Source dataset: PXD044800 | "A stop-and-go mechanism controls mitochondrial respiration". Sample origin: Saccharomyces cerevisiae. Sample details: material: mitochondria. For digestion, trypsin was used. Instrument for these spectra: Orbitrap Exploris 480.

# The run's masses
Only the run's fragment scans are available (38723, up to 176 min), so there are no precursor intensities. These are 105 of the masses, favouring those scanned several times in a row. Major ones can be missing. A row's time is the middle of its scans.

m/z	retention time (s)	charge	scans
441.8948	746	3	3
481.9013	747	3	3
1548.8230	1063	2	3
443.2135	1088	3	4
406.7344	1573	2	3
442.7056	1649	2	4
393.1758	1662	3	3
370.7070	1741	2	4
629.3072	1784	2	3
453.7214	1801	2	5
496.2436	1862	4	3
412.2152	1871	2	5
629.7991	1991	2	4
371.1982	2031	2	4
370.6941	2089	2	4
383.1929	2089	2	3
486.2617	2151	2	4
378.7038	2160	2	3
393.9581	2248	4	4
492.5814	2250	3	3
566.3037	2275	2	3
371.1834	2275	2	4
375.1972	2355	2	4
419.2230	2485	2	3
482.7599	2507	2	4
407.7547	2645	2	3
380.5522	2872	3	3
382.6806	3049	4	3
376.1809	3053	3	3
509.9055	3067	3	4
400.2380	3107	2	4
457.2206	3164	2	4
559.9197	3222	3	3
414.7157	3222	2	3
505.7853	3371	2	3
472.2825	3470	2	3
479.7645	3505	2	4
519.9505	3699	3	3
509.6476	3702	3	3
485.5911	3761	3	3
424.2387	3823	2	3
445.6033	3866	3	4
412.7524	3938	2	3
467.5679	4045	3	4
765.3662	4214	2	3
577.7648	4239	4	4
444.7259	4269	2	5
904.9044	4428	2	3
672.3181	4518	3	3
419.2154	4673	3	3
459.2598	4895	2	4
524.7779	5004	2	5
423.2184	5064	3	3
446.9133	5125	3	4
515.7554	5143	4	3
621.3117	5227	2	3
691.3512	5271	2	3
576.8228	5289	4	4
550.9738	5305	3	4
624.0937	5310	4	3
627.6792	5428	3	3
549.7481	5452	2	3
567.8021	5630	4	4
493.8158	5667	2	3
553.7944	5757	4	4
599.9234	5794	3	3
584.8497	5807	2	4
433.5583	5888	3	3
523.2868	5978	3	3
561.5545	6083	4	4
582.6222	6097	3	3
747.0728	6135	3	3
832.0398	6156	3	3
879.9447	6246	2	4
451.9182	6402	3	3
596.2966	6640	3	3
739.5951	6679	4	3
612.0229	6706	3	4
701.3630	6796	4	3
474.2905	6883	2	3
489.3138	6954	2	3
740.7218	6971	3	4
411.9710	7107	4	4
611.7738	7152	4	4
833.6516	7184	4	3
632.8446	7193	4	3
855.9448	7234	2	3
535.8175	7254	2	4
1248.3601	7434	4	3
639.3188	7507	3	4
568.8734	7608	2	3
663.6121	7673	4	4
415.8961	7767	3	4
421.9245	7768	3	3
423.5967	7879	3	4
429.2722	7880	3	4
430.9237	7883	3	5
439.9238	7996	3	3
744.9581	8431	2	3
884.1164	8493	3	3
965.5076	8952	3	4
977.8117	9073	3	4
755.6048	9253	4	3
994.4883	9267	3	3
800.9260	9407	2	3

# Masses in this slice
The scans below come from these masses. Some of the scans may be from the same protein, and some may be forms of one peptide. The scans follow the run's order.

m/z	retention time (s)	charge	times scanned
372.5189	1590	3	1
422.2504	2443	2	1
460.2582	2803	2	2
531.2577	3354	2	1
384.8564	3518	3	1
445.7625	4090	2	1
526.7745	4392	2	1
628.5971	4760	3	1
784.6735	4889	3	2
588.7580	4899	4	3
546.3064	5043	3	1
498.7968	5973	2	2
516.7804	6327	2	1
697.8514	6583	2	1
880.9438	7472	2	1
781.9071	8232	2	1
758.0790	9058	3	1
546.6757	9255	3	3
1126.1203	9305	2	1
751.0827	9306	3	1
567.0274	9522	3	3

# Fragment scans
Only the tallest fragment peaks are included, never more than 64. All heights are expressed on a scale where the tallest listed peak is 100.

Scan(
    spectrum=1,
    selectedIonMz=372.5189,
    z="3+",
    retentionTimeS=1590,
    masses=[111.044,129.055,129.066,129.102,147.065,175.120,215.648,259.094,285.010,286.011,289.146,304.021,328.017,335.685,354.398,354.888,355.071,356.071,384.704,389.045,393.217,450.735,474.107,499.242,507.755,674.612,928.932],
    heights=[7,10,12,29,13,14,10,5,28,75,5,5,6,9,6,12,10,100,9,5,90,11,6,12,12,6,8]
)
Annotated peaks: 175.120 = y1 +R | 215.648 = y3++ +VR | 393.217 = y6++ +PEE | 450.735 = y7++ +D | 507.755 = y8++ +N | 335.685 = y5-H2O++ | 384.704 = y6-NH3++ | 499.242 = y8-NH3++
First choice: TNDPEEVRR
Conf.: 99%
Source protein: Required for respiratory growth protein 1, mitochondrial (RRG1, Q12167)

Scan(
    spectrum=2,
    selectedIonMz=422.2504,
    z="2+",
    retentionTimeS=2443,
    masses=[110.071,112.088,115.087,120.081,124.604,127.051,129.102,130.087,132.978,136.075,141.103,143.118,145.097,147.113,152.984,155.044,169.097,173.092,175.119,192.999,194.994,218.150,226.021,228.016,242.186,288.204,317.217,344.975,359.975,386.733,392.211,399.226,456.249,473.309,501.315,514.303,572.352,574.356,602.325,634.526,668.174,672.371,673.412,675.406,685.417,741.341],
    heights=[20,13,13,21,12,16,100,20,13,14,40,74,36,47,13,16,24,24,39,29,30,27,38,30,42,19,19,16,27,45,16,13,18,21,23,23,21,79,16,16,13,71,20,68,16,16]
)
Annotated peaks: 147.113 = y1 +K | 218.150 = y2 +A | 317.217 = y3 +V | 473.309 = y5 +GV | 574.356 = y6 +T | 675.406 = y7 +T | 386.733 = y8++ +P | 169.097 = b2 +AP | 129.102 = y1-H2O | 130.087 = y1-NH3 | 141.103 = a2 | 456.249 = internal PTTGV
First choice: APTTGVVAK
Conf.: 99%
Source protein: External NADH-ubiquinone oxidoreductase 1, mitochondrial (NDE1, P40215)

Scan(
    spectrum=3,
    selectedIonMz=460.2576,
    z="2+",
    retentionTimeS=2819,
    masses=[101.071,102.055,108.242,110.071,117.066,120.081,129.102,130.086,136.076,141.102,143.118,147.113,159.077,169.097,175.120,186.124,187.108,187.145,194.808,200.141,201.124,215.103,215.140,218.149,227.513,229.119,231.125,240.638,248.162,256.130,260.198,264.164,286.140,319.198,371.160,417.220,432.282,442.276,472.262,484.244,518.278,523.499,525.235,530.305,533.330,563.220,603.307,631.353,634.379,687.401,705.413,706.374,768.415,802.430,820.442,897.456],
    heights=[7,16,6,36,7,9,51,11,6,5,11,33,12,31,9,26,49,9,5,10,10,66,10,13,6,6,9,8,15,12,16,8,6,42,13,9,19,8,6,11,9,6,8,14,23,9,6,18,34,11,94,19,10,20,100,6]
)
Annotated peaks: 147.113 = y1 +K | 218.149 = y2 +A | 319.198 = y3 +T | 432.282 = y4 +I | 533.330 = y5 +T | 634.379 = y6 +T | 705.413 = y7 +A | 820.442 = y8 +D | 215.103 = b2 +VD | 286.140 = b3 +A | 129.102 = y1-H2O | 130.086 = y1-NH3 | 200.141 = y2-H2O | 201.124 = y2-NH3 | 687.401 = y7-H2O | 802.430 = y8-H2O | 187.108 = a2 | 187.145 = internal TI-CO | 215.140 = internal TI
First choice: VDATTITAK
Conf.: 99%
Source protein: External NADH-ubiquinone oxidoreductase 1, mitochondrial (NDE1, P40215)

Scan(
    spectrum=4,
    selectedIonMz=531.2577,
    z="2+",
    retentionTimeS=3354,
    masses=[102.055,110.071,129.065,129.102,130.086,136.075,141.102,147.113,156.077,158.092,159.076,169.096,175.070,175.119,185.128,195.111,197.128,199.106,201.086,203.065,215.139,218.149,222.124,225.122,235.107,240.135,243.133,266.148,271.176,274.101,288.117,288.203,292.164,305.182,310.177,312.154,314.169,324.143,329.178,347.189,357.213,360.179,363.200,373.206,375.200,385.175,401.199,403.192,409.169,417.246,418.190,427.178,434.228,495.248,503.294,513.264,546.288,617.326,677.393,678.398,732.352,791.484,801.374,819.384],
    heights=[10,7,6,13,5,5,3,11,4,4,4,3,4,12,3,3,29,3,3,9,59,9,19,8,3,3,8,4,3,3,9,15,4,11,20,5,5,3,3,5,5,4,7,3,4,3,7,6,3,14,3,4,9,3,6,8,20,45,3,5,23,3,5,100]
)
Annotated peaks: 175.119 = y1 +R | 288.203 = y2 +I | 417.246 = y3 +E | 546.288 = y4 +Q(deam) | 617.326 = y5 +A | 732.352 = y6 +D | 819.384 = y7 +S | 243.133 = b2 +EI | 158.092 = y1-NH3 | 271.176 = y2-NH3 | 801.374 = y7-H2O | 225.122 = b2-H2O | 312.154 = b3-H2O | 427.178 = b4-H2O | 102.055 = a1 | 215.139 = a2 | 175.070 = internal SD-CO | 201.086 = internal AQ(deam) | 203.065 = internal SD | 274.101 = internal SDA
First choice: EISDAQ(deam)EIR
Conf.: 99%
Source protein: External NADH-ubiquinone oxidoreductase 1, mitochondrial (NDE1, P40215)

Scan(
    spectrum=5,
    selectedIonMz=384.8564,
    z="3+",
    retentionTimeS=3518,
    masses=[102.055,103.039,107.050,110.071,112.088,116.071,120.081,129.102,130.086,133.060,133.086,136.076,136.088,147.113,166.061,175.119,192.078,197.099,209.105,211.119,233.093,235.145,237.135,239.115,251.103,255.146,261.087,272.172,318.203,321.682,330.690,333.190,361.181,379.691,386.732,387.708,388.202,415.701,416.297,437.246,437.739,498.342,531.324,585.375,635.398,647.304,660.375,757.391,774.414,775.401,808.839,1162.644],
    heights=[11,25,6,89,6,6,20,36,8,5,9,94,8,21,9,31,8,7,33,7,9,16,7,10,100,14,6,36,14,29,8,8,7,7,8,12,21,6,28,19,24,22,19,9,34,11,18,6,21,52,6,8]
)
Annotated peaks: 147.113 = y1 +K | 416.297 = y3 +LR | 531.324 = y4 +D | 660.375 = y5 +Q(deam) | 330.690 = y5++ | 775.401 = y6 +D | 388.202 = y6++ | 437.739 = y7++ +V | 129.102 = y1-H2O | 130.086 = y1-NH3 | 321.682 = y5-H2O++ | 757.391 = y6-H2O | 379.691 = y6-NH3++ | 261.087 = b2-H2O | 251.103 = a2 | 112.088 = immonium R-NH3 | 136.076 = immonium Y
First choice: DYVDQ(deam)DLRK
Conf.: 99%
Source protein: External NADH-ubiquinone oxidoreductase 1, mitochondrial (NDE1, P40215)

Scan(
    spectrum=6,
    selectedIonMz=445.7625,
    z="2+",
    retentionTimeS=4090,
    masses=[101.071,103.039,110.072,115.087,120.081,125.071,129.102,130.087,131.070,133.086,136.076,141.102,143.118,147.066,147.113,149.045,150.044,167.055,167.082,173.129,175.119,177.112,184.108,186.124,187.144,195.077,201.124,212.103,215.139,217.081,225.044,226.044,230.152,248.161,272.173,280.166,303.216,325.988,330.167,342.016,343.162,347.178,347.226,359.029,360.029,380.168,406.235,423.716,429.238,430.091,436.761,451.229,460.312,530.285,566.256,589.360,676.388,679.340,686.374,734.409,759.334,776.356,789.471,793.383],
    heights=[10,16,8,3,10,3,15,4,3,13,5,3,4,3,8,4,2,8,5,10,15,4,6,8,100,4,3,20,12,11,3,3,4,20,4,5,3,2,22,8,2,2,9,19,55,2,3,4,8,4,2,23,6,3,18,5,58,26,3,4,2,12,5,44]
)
Annotated peaks: 147.113 = y1 +K | 248.161 = y2 +T | 347.226 = y3 +V | 460.312 = y4 +L | 589.360 = y5 +E | 676.388 = y6 +S | 789.471 = y7 +L | 215.139 = b2 +TL | 129.102 = y1-H2O | 130.087 = y1-NH3 | 230.152 = y2-H2O | 187.144 = a2 | 436.761 = prec-H2O++ | 330.167 = internal LSE | 429.238 = internal SELV
First choice: TLSELVTK
Conf.: 99%
Source protein: Cysteine--tRNA ligase (YNL247W, P53852)

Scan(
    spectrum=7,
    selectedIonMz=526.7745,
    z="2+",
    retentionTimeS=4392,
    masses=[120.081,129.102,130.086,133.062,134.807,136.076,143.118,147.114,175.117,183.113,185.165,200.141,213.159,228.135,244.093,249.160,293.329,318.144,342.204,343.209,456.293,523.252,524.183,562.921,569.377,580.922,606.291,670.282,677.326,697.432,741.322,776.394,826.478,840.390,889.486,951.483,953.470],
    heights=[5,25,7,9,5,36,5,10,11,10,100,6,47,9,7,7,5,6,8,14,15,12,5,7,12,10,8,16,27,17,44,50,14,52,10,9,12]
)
Annotated peaks: 147.114 = y1 +K | 523.252 = y4 +DW(kyn)A | 670.282 = y5 +M(ox) | 741.322 = y6 +A | 840.390 = y7 +V | 953.470 = y8 +L | 213.159 = b2 +VL | 129.102 = y1-H2O | 130.086 = y1-NH3 | 200.141 = y2-H2O | 606.291 = y5-CH4SO | 677.326 = y6-CH4SO | 776.394 = y7-CH4SO | 185.165 = a2 | 524.183 = internal AM(ox)DW(kyn)
First choice: VLVAM(ox)DW(kyn)AK
Conf.: 85%
Source protein: External NADH-ubiquinone oxidoreductase 1, mitochondrial (NDE1, P40215)

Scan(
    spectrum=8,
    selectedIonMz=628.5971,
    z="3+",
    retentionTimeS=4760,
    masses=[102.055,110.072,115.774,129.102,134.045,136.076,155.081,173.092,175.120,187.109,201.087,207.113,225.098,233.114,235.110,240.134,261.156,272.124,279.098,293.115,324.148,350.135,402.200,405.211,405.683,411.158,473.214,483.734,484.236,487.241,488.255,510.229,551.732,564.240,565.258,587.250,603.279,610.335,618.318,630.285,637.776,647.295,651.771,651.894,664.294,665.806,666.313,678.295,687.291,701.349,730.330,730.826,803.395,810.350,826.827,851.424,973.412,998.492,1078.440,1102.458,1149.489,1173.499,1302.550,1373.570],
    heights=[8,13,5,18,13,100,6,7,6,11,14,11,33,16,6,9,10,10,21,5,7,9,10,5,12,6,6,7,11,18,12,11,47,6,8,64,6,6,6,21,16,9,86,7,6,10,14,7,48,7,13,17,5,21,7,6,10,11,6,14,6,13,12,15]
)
Annotated peaks: 134.045 = y1 +D | 233.114 = y2 +V | 225.098 = b2 +SH | 411.158 = b4 +GE | 510.229 = b5 +V | 647.295 = b6 +H | 324.148 = b6++ | 810.350 = b7 +Y | 405.683 = b7++ | 973.412 = b8 +Y | 1102.458 = b9 +E | 551.732 = b9++ | 1173.499 = b10 +A | 587.250 = b10++ | 1302.550 = b11 +E | 651.771 = b11++ | 1373.570 = b12 +A | 687.291 = b12++ | 678.295 = b12-H2O++ | 173.092 = internal EA-CO | 201.087 = internal EA | 272.124 = internal AEA | 279.098 = internal YD | 293.115 = internal YE | 350.135 = internal AYD | 102.055 = immonium E | 110.072 = immonium H | 136.076 = immonium Y
First choice: SHGEVHYYEAEAYDVD
Conf.: 99%
Source protein: External NADH-ubiquinone oxidoreductase 1, mitochondrial (NDE1, P40215)

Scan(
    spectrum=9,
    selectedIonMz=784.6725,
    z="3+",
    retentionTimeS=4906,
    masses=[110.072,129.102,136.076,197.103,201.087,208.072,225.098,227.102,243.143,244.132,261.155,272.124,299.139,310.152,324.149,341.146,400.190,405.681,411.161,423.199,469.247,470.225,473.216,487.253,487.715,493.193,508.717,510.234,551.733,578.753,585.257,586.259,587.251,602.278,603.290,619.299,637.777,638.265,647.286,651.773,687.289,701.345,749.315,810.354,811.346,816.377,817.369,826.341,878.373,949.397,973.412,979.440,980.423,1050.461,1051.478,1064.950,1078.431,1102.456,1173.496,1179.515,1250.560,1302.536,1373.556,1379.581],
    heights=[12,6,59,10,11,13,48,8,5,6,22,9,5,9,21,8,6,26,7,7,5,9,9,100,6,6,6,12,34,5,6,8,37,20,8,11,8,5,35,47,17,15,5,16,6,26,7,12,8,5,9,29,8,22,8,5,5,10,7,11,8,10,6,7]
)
Relative to scan 8, this peptide measures about 468.23 Da heavier. Recurring here: scan 8's b9, b9++, b10, b10++, b11, b11++, b12 and b12++. Moved by the same mass: that scan's y1 to 602.278 (y5 here), y2 to 701.345 (y6 here).
Annotated peaks: 261.155 = y2 +NK | 487.253 = y4 +PE | 244.132 = y4++ | 602.278 = y5 +D | 701.345 = y6 +V | 816.377 = y7 +D | 979.440 = y8 +Y | 1050.461 = y9 +A | 1179.515 = y10 +E | 1250.560 = y11 +A | 1379.581 = y12 +E | 225.098 = b2 +SH | 411.161 = b4 +GE | 510.234 = b5 +V | 647.286 = b6 +H | 324.149 = b6++ | 810.354 = b7 +Y | 405.681 = b7++ | 973.412 = b8 +Y | 1102.456 = b9 +E | 551.733 = b9++ | 1173.496 = b10 +A | 587.251 = b10++ | 1302.536 = b11 +E | 651.773 = b11++ | 1373.556 = b12 +A | 687.289 = b12++ | 826.341 = b14++ +YD | 129.102 = y1-H2O | 243.143 = y2-H2O | 469.247 = y4-H2O | 470.225 = y4-NH3 | 585.257 = y5-NH3 | 197.103 = a2 | 201.087 = internal EA | 227.102 = internal PE | 272.124 = internal AEA | 341.146 = internal PEN | 423.199 = internal HGEV | 493.193 = internal YEAE | 110.072 = immonium H | 136.076 = immonium Y
First choice: SHGEVHYYEAEAYDVDPENK
Conf.: 99%
Source protein: External NADH-ubiquinone oxidoreductase 1, mitochondrial (NDE1, P40215)

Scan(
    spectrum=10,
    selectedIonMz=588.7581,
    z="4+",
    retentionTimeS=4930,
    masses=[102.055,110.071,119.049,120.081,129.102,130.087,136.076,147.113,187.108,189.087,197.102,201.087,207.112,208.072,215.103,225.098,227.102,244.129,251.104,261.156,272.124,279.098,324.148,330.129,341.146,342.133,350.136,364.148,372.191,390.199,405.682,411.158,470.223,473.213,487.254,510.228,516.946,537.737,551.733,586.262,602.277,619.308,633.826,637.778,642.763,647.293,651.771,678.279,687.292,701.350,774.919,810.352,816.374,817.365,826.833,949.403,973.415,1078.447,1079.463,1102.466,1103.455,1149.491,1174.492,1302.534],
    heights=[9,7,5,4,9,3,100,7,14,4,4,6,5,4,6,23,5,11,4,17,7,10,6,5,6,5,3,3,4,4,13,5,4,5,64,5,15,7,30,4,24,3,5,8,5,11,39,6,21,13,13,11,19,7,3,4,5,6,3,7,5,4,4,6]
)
The same neutral mass as scan 9, at another charge and at about the same time. Recurring here: that scan's b11++, b12++, y2, y4, y4++, y5, y6 and y7.
Annotated peaks: 147.113 = y1 +K | 261.156 = y2 +N | 390.199 = y3 +E | 487.254 = y4 +P | 244.129 = y4++ | 602.277 = y5 +D | 701.350 = y6 +V | 816.374 = y7 +D | 225.098 = b2 +SH | 411.158 = b4 +GE | 510.228 = b5 +V | 647.293 = b6 +H | 324.148 = b6++ | 810.352 = b7 +Y | 405.682 = b7++ | 973.415 = b8 +Y | 1102.466 = b9 +E | 551.733 = b9++ | 1302.534 = b11 +AE | 651.771 = b11++ | 687.292 = b12++ +A | 1103.455 = b19++ | 129.102 = y1-H2O | 130.087 = y1-NH3 | 372.191 = y3-H2O | 470.223 = y4-NH3 | 642.763 = b11-H2O++ | 678.279 = b12-H2O++ | 197.102 = a2 | 187.108 = internal DV-CO | 201.087 = internal EA | 215.103 = internal DV | 227.102 = internal PE | 251.104 = internal YD-CO | 272.124 = internal AEA | 279.098 = internal YD | 330.129 = internal EAE | 341.146 = internal PEN | 350.136 = internal AYD | 364.148 = internal YEA | 102.055 = immonium E | 110.071 = immonium H | 136.076 = immonium Y
First choice: SHGEVHYYEAEAYDVDPENK
Conf.: 99%
Source protein: External NADH-ubiquinone oxidoreductase 1, mitochondrial (NDE1, P40215)

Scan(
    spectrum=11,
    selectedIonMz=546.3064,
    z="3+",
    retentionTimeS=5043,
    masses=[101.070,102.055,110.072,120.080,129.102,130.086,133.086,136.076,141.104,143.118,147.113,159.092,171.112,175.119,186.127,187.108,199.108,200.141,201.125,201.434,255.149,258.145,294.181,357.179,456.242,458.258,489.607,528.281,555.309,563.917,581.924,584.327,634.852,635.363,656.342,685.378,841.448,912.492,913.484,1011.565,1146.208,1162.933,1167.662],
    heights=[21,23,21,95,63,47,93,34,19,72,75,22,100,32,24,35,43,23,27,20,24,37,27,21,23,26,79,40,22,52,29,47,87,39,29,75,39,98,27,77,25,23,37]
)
Annotated peaks: 147.113 = y1 +K | 294.181 = y2 +F | 528.281 = y4 +SF | 656.342 = y5 +Q | 841.448 = y6 +K(cam) | 912.492 = y7 +A | 1011.565 = y8 +V | 1167.662 = y10 +GV | 584.327 = y10++ | 634.852 = y11++ +T | 685.378 = y12++ +T | 489.607 = y13+++ +P | 171.112 = b2 +VA | 555.309 = b11++ | 129.102 = y1-H2O | 130.086 = y1-NH3 | 143.118 = a2 | 199.108 = internal PT | 258.145 = internal TGV | 357.179 = internal PTTG | 456.242 = internal PTTGV | 101.070 = immonium Q | 120.080 = immonium F
First choice: VAPTTGVVAK(cam)QSFFK
Conf.: 75%
Source protein: External NADH-ubiquinone oxidoreductase 1, mitochondrial (NDE1, P40215), if the peptide is right

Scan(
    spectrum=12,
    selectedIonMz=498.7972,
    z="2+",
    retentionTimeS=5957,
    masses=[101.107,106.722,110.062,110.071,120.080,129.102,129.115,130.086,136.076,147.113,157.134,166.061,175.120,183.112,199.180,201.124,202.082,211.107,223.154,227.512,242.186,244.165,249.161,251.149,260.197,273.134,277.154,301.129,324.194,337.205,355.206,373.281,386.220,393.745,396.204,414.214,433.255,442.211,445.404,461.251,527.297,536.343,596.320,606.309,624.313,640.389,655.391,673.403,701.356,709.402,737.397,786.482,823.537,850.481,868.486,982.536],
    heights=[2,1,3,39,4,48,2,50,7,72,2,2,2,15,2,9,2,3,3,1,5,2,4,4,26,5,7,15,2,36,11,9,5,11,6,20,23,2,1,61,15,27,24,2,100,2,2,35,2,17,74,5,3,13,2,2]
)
Annotated peaks: 147.113 = y1 +K | 260.197 = y2 +I | 373.281 = y3 +I | 536.343 = y4 +Y | 673.403 = y5 +H | 337.205 = y5++ | 786.482 = y6 +I | 393.745 = y6++ | 211.107 = b2 +(pyro)-QV | 324.194 = b3 +I | 461.251 = b4 +H | 624.313 = b5 +Y | 737.397 = b6 +I | 850.481 = b7 +I | 129.102 = y1-H2O | 130.086 = y1-NH3 | 242.186 = y2-H2O | 606.309 = b5-H2O | 183.112 = a2 | 433.255 = a4 | 596.320 = a5 | 709.402 = a6 | 223.154 = internal IH-CO | 249.161 = internal YI-CO | 251.149 = internal IH | 273.134 = internal HY-CO | 277.154 = internal YI | 301.129 = internal HY | 414.214 = internal IHY | 527.297 = internal IHYI | 101.107 = immonium K | 110.071 = immonium H | 136.076 = immonium Y
First choice: (pyro)-QVIHYIIK
Conf.: 99%
Source protein: Mitochondrial pyruvate carrier 3 (MPC3, P53311)

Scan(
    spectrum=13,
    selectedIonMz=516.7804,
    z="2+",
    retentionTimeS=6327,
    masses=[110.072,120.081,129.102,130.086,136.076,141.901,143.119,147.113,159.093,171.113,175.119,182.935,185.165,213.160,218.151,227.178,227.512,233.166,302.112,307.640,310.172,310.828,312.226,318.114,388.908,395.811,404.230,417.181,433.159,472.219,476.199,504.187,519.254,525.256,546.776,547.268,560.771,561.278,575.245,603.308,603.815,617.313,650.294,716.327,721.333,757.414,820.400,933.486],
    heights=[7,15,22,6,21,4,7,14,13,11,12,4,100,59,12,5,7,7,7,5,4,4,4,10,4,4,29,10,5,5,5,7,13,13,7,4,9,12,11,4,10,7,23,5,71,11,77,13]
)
Relative to scan 7, this peptide measures about 19.99 Da lighter. The peaks in common include that scan's b2 and y1. Shifted by that mass: that scan's y5 to 650.294, y6 to 721.333, y7 to 820.400, y8 to 933.486.
Annotated peaks: 147.113 = y1 +K | 218.151 = y2 +A | 404.230 = y3 +W | 519.254 = y4 +D | 650.294 = y5 +M | 721.333 = y6 +A | 820.400 = y7 +V | 933.486 = y8 +L | 213.160 = b2 +VL | 312.226 = b3 +V | 129.102 = y1-H2O | 130.086 = y1-NH3 | 185.165 = a2 | 143.119 = internal VA-CO | 171.113 = internal VA | 302.112 = internal DW | 318.114 = internal AMD | 417.181 = internal VAMD | 159.093 = immonium W
First choice: VLVAMDWAK
Conf.: 99%
Source protein: External NADH-ubiquinone oxidoreductase 1, mitochondrial (NDE1, P40215)

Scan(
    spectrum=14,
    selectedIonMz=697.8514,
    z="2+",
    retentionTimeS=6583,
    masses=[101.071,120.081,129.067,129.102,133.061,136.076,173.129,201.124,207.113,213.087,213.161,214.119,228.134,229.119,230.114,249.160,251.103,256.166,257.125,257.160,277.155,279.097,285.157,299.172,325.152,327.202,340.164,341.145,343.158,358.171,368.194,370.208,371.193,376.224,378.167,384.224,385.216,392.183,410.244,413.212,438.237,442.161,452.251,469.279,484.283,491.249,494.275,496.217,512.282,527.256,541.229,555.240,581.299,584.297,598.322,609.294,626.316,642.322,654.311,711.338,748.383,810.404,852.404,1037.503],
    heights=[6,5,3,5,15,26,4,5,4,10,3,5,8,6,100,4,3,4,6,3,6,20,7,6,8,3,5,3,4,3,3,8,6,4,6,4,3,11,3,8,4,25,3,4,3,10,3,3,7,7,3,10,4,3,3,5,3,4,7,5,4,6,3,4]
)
Annotated peaks: 133.061 = y1 +N | 230.114 = y2 +P | 358.171 = y3 +Q | 642.322 = y7 | 279.097 = b2 +YD | 442.161 = b3 +Y | 555.240 = b4 +L | 654.311 = b5 +V | 810.404 = b7 +VG | 213.087 = y2-NH3 | 340.164 = y3-H2O | 341.145 = y3-NH3 | 251.103 = a2 | 626.316 = a5 | 129.067 = internal GA | 213.161 = internal LV | 214.119 = internal GVG | 228.134 = internal VGA | 249.160 = internal YL-CO | 256.166 = internal VVG | 257.125 = internal GAQ | 277.155 = internal YL | 285.157 = internal GVGA | 376.224 = internal YLV | 392.183 = internal DYL | 491.249 = internal DYLV | 101.071 = immonium Q | 136.076 = immonium Y
First choice: YDYLVVGVGAQPN
Conf.: 99%
Source protein: External NADH-ubiquinone oxidoreductase 1, mitochondrial (NDE1, P40215)

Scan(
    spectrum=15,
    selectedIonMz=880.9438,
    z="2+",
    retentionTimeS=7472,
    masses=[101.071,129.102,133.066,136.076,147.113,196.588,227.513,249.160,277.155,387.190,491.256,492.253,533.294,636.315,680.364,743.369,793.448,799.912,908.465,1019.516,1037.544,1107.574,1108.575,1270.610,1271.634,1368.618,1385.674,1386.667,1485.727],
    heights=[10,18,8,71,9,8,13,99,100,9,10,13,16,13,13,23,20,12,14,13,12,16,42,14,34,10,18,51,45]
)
Annotated peaks: 147.113 = y1 +K | 533.294 = y4 +KEE | 680.364 = y5 +F | 793.448 = y6 +L | 908.465 = y7 +D | 1107.574 = y9 +AQ | 1385.674 = y11 +DY | 277.155 = b2 +YL | 491.256 = b4 +VD | 1485.727 = b12 | 743.369 = b12++ | 129.102 = y1-H2O | 387.190 = y3-H2O | 1019.516 = y8-NH3 | 249.160 = a2 | 101.071 = immonium Q | 136.076 = immonium Y
First choice: YLVDYAQDLFKEEK
Conf.: 99%
Source protein: External NADH-ubiquinone oxidoreductase 1, mitochondrial (NDE1, P40215)

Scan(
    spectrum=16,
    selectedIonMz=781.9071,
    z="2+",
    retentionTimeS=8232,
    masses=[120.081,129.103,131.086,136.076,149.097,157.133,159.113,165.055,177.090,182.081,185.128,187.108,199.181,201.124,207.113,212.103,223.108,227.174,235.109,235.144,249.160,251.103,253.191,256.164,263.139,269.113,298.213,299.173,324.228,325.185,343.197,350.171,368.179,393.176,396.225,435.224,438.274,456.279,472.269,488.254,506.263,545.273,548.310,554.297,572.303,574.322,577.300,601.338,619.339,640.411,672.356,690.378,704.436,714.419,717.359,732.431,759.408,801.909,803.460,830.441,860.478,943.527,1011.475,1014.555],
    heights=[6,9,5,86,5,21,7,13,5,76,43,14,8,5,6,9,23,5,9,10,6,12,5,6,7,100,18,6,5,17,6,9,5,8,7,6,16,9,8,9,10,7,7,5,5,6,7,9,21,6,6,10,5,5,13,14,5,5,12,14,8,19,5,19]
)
Annotated peaks: 182.081 = y1 +Y | 269.113 = y2 +S | 368.179 = y3 +V | 185.128 = b2 +AL | 298.213 = b3 +L | 548.310 = b5 +YS | 619.339 = b6 +A | 732.431 = b7 +L | 803.460 = b8 +A | 860.478 = b9 +G | 251.103 = y2-H2O | 350.171 = y3-H2O | 601.338 = b6-H2O | 714.419 = b7-H2O | 943.527 = b10-H2O | 1014.555 = b11-H2O | 157.133 = a2 | 704.436 = a7 | 159.113 = internal VS-CO | 187.108 = internal VS | 199.181 = internal LL-CO | 207.113 = internal AY-CO | 227.174 = internal LL | 235.109 = internal AY | 235.144 = internal YV-CO | 256.164 = internal ALA | 263.139 = internal YV | 343.197 = internal SALA | 393.176 = internal GTAY | 435.224 = internal LYSA | 136.076 = immonium Y
First choice: ALLYSALAGTAYVSY
Conf.: 99%
Source protein: External NADH-ubiquinone oxidoreductase 1, mitochondrial (NDE1, P40215)

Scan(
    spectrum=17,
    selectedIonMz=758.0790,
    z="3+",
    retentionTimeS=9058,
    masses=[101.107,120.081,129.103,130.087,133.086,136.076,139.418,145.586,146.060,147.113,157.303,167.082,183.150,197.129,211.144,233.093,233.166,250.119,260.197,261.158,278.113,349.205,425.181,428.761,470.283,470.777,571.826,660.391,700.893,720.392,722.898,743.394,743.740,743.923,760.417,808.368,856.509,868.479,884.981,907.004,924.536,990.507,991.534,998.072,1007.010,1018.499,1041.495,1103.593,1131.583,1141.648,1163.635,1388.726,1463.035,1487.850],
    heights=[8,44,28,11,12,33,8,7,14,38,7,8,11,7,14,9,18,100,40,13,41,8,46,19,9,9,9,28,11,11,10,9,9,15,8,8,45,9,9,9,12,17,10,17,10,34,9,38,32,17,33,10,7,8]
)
Annotated peaks: no assignments
First choice: no peptide assigned

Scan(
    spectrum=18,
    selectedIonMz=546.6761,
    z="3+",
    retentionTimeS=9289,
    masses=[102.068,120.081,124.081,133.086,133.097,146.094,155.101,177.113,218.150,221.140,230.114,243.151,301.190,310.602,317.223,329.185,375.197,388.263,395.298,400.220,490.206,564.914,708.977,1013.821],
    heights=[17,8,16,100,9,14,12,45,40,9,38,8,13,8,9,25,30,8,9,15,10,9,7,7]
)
Annotated peaks: no assignments
First choice: none found

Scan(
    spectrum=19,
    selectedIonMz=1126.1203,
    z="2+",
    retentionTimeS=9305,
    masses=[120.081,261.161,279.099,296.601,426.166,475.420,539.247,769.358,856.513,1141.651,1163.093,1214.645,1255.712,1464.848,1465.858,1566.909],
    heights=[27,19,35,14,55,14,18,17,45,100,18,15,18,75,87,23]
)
Annotated peaks: 856.513 = y8 | 1141.651 = y11 +PST | 1464.848 = y14 +PLL | 279.099 = b2 +N(deam)Y | 426.166 = b3 +F | 539.247 = b4 +L | 769.358 = b6-H2O | 261.161 = internal FL | 120.081 = immonium F | 1465.858 = y14 isotope
First choice: N(deam)YFLFTPLLPSTPVGTIELK
Conf.: 90%
Source protein: External NADH-ubiquinone oxidoreductase 1, mitochondrial (NDE1, P40215)

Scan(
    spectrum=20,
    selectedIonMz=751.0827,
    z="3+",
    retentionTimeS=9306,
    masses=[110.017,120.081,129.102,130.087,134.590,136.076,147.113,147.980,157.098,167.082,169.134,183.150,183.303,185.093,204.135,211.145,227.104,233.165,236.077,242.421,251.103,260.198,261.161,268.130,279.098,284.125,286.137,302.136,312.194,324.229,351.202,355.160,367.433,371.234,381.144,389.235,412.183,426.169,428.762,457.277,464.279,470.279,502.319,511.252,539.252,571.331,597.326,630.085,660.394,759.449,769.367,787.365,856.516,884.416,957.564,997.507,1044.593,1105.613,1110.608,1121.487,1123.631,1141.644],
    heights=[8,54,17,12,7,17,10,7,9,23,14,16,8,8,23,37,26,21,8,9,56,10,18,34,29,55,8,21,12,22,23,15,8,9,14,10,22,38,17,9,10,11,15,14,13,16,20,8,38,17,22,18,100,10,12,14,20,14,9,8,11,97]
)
The same neutral mass as scan 19, in a different charge state and at about the same time. Recurring here: that scan's b2, b3, b4, y8 and y11.
Annotated peaks: 147.113 = y1 +K | 260.198 = y2 +L | 389.235 = y3 +E | 502.319 = y4 +I | 660.394 = y6 +GT | 759.449 = y7 +V | 856.516 = y8 +P | 428.762 = y8++ | 957.564 = y9 +T | 1044.593 = y10 +S | 1141.644 = y11 +P | 571.331 = y11++ | 279.098 = b2 +N(deam)Y | 426.169 = b3 +F | 539.252 = b4 +L | 787.365 = b6 +FT | 884.416 = b7 +P | 997.507 = b8 +L | 1110.608 = b9 +L | 129.102 = y1-H2O | 130.087 = y1-NH3 | 371.234 = y3-H2O | 470.279 = y9-H2O++ | 1123.631 = y11-H2O | 769.367 = b6-H2O | 251.103 = a2 | 157.098 = internal VG | 167.082 = internal PS-H2O | 183.150 = internal PL-CO | 185.093 = internal PS | 211.145 = internal PL | 233.165 = internal FL-CO | 261.161 = internal FL | 312.194 = internal TPL | 324.229 = internal PLL | 597.326 = internal PVGTIE | 120.081 = immonium F | 136.076 = immonium Y
First choice: N(deam)YFLFTPLLPSTPVGTIELK
Conf.: 98%
Source protein: External NADH-ubiquinone oxidoreductase 1, mitochondrial (NDE1, P40215)

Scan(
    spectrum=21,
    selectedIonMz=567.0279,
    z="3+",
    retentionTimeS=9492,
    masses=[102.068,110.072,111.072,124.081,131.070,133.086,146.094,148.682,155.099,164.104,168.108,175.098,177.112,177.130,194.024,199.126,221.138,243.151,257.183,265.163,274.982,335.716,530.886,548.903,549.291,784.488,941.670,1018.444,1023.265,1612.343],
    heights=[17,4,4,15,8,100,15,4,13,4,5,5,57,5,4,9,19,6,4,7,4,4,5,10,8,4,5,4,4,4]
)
Annotated peaks: no assignments
First choice: unknown

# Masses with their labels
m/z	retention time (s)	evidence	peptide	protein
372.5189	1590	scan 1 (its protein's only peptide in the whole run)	TNDPEEVRR	RRG1 (rests on one peptide)
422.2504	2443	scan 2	APTTGVVAK	NDE1
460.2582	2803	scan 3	VDATTITAK	NDE1
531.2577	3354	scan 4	EISDAQ(deam)EIR	NDE1
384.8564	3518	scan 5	DYVDQ(deam)DLRK	NDE1
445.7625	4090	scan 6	TLSELVTK	YNL247W
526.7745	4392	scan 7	VLVAM(ox)DW(kyn)AK	NDE1
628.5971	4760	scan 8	SHGEVHYYEAEAYDVD	NDE1
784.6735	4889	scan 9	SHGEVHYYEAEAYDVDPENK	NDE1
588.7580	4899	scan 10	SHGEVHYYEAEAYDVDPENK	NDE1
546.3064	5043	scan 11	VAPTTGVVAK(cam)QSFFK (uncertain)	NDE1, if the peptide is right
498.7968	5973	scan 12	(pyro)-QVIHYIIK	MPC3
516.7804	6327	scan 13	VLVAMDWAK	NDE1
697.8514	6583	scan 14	YDYLVVGVGAQPN	NDE1
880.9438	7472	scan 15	YLVDYAQDLFKEEK	NDE1
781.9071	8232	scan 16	ALLYSALAGTAYVSY	NDE1
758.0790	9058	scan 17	unknown	-
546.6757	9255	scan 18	unknown	-
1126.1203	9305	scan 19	N(deam)YFLFTPLLPSTPVGTIELK	NDE1
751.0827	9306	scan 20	N(deam)YFLFTPLLPSTPVGTIELK	NDE1
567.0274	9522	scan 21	unknown	-

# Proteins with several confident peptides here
- Scans 2, 3, 4, 5, 7, 8, 9, 10, 13, 14, 15, 16, 19 and 20: 11 peptides of External NADH-ubiquinone oxidoreductase 1, mitochondrial (NDE1, P40215). These scans cover residues 52-60, 74-88, 145-164, 177-196, 215-227, 243-251, 295-303, 330-343, 355-363 and 542-550 of its 560 residues. Scan 11 may belong here too.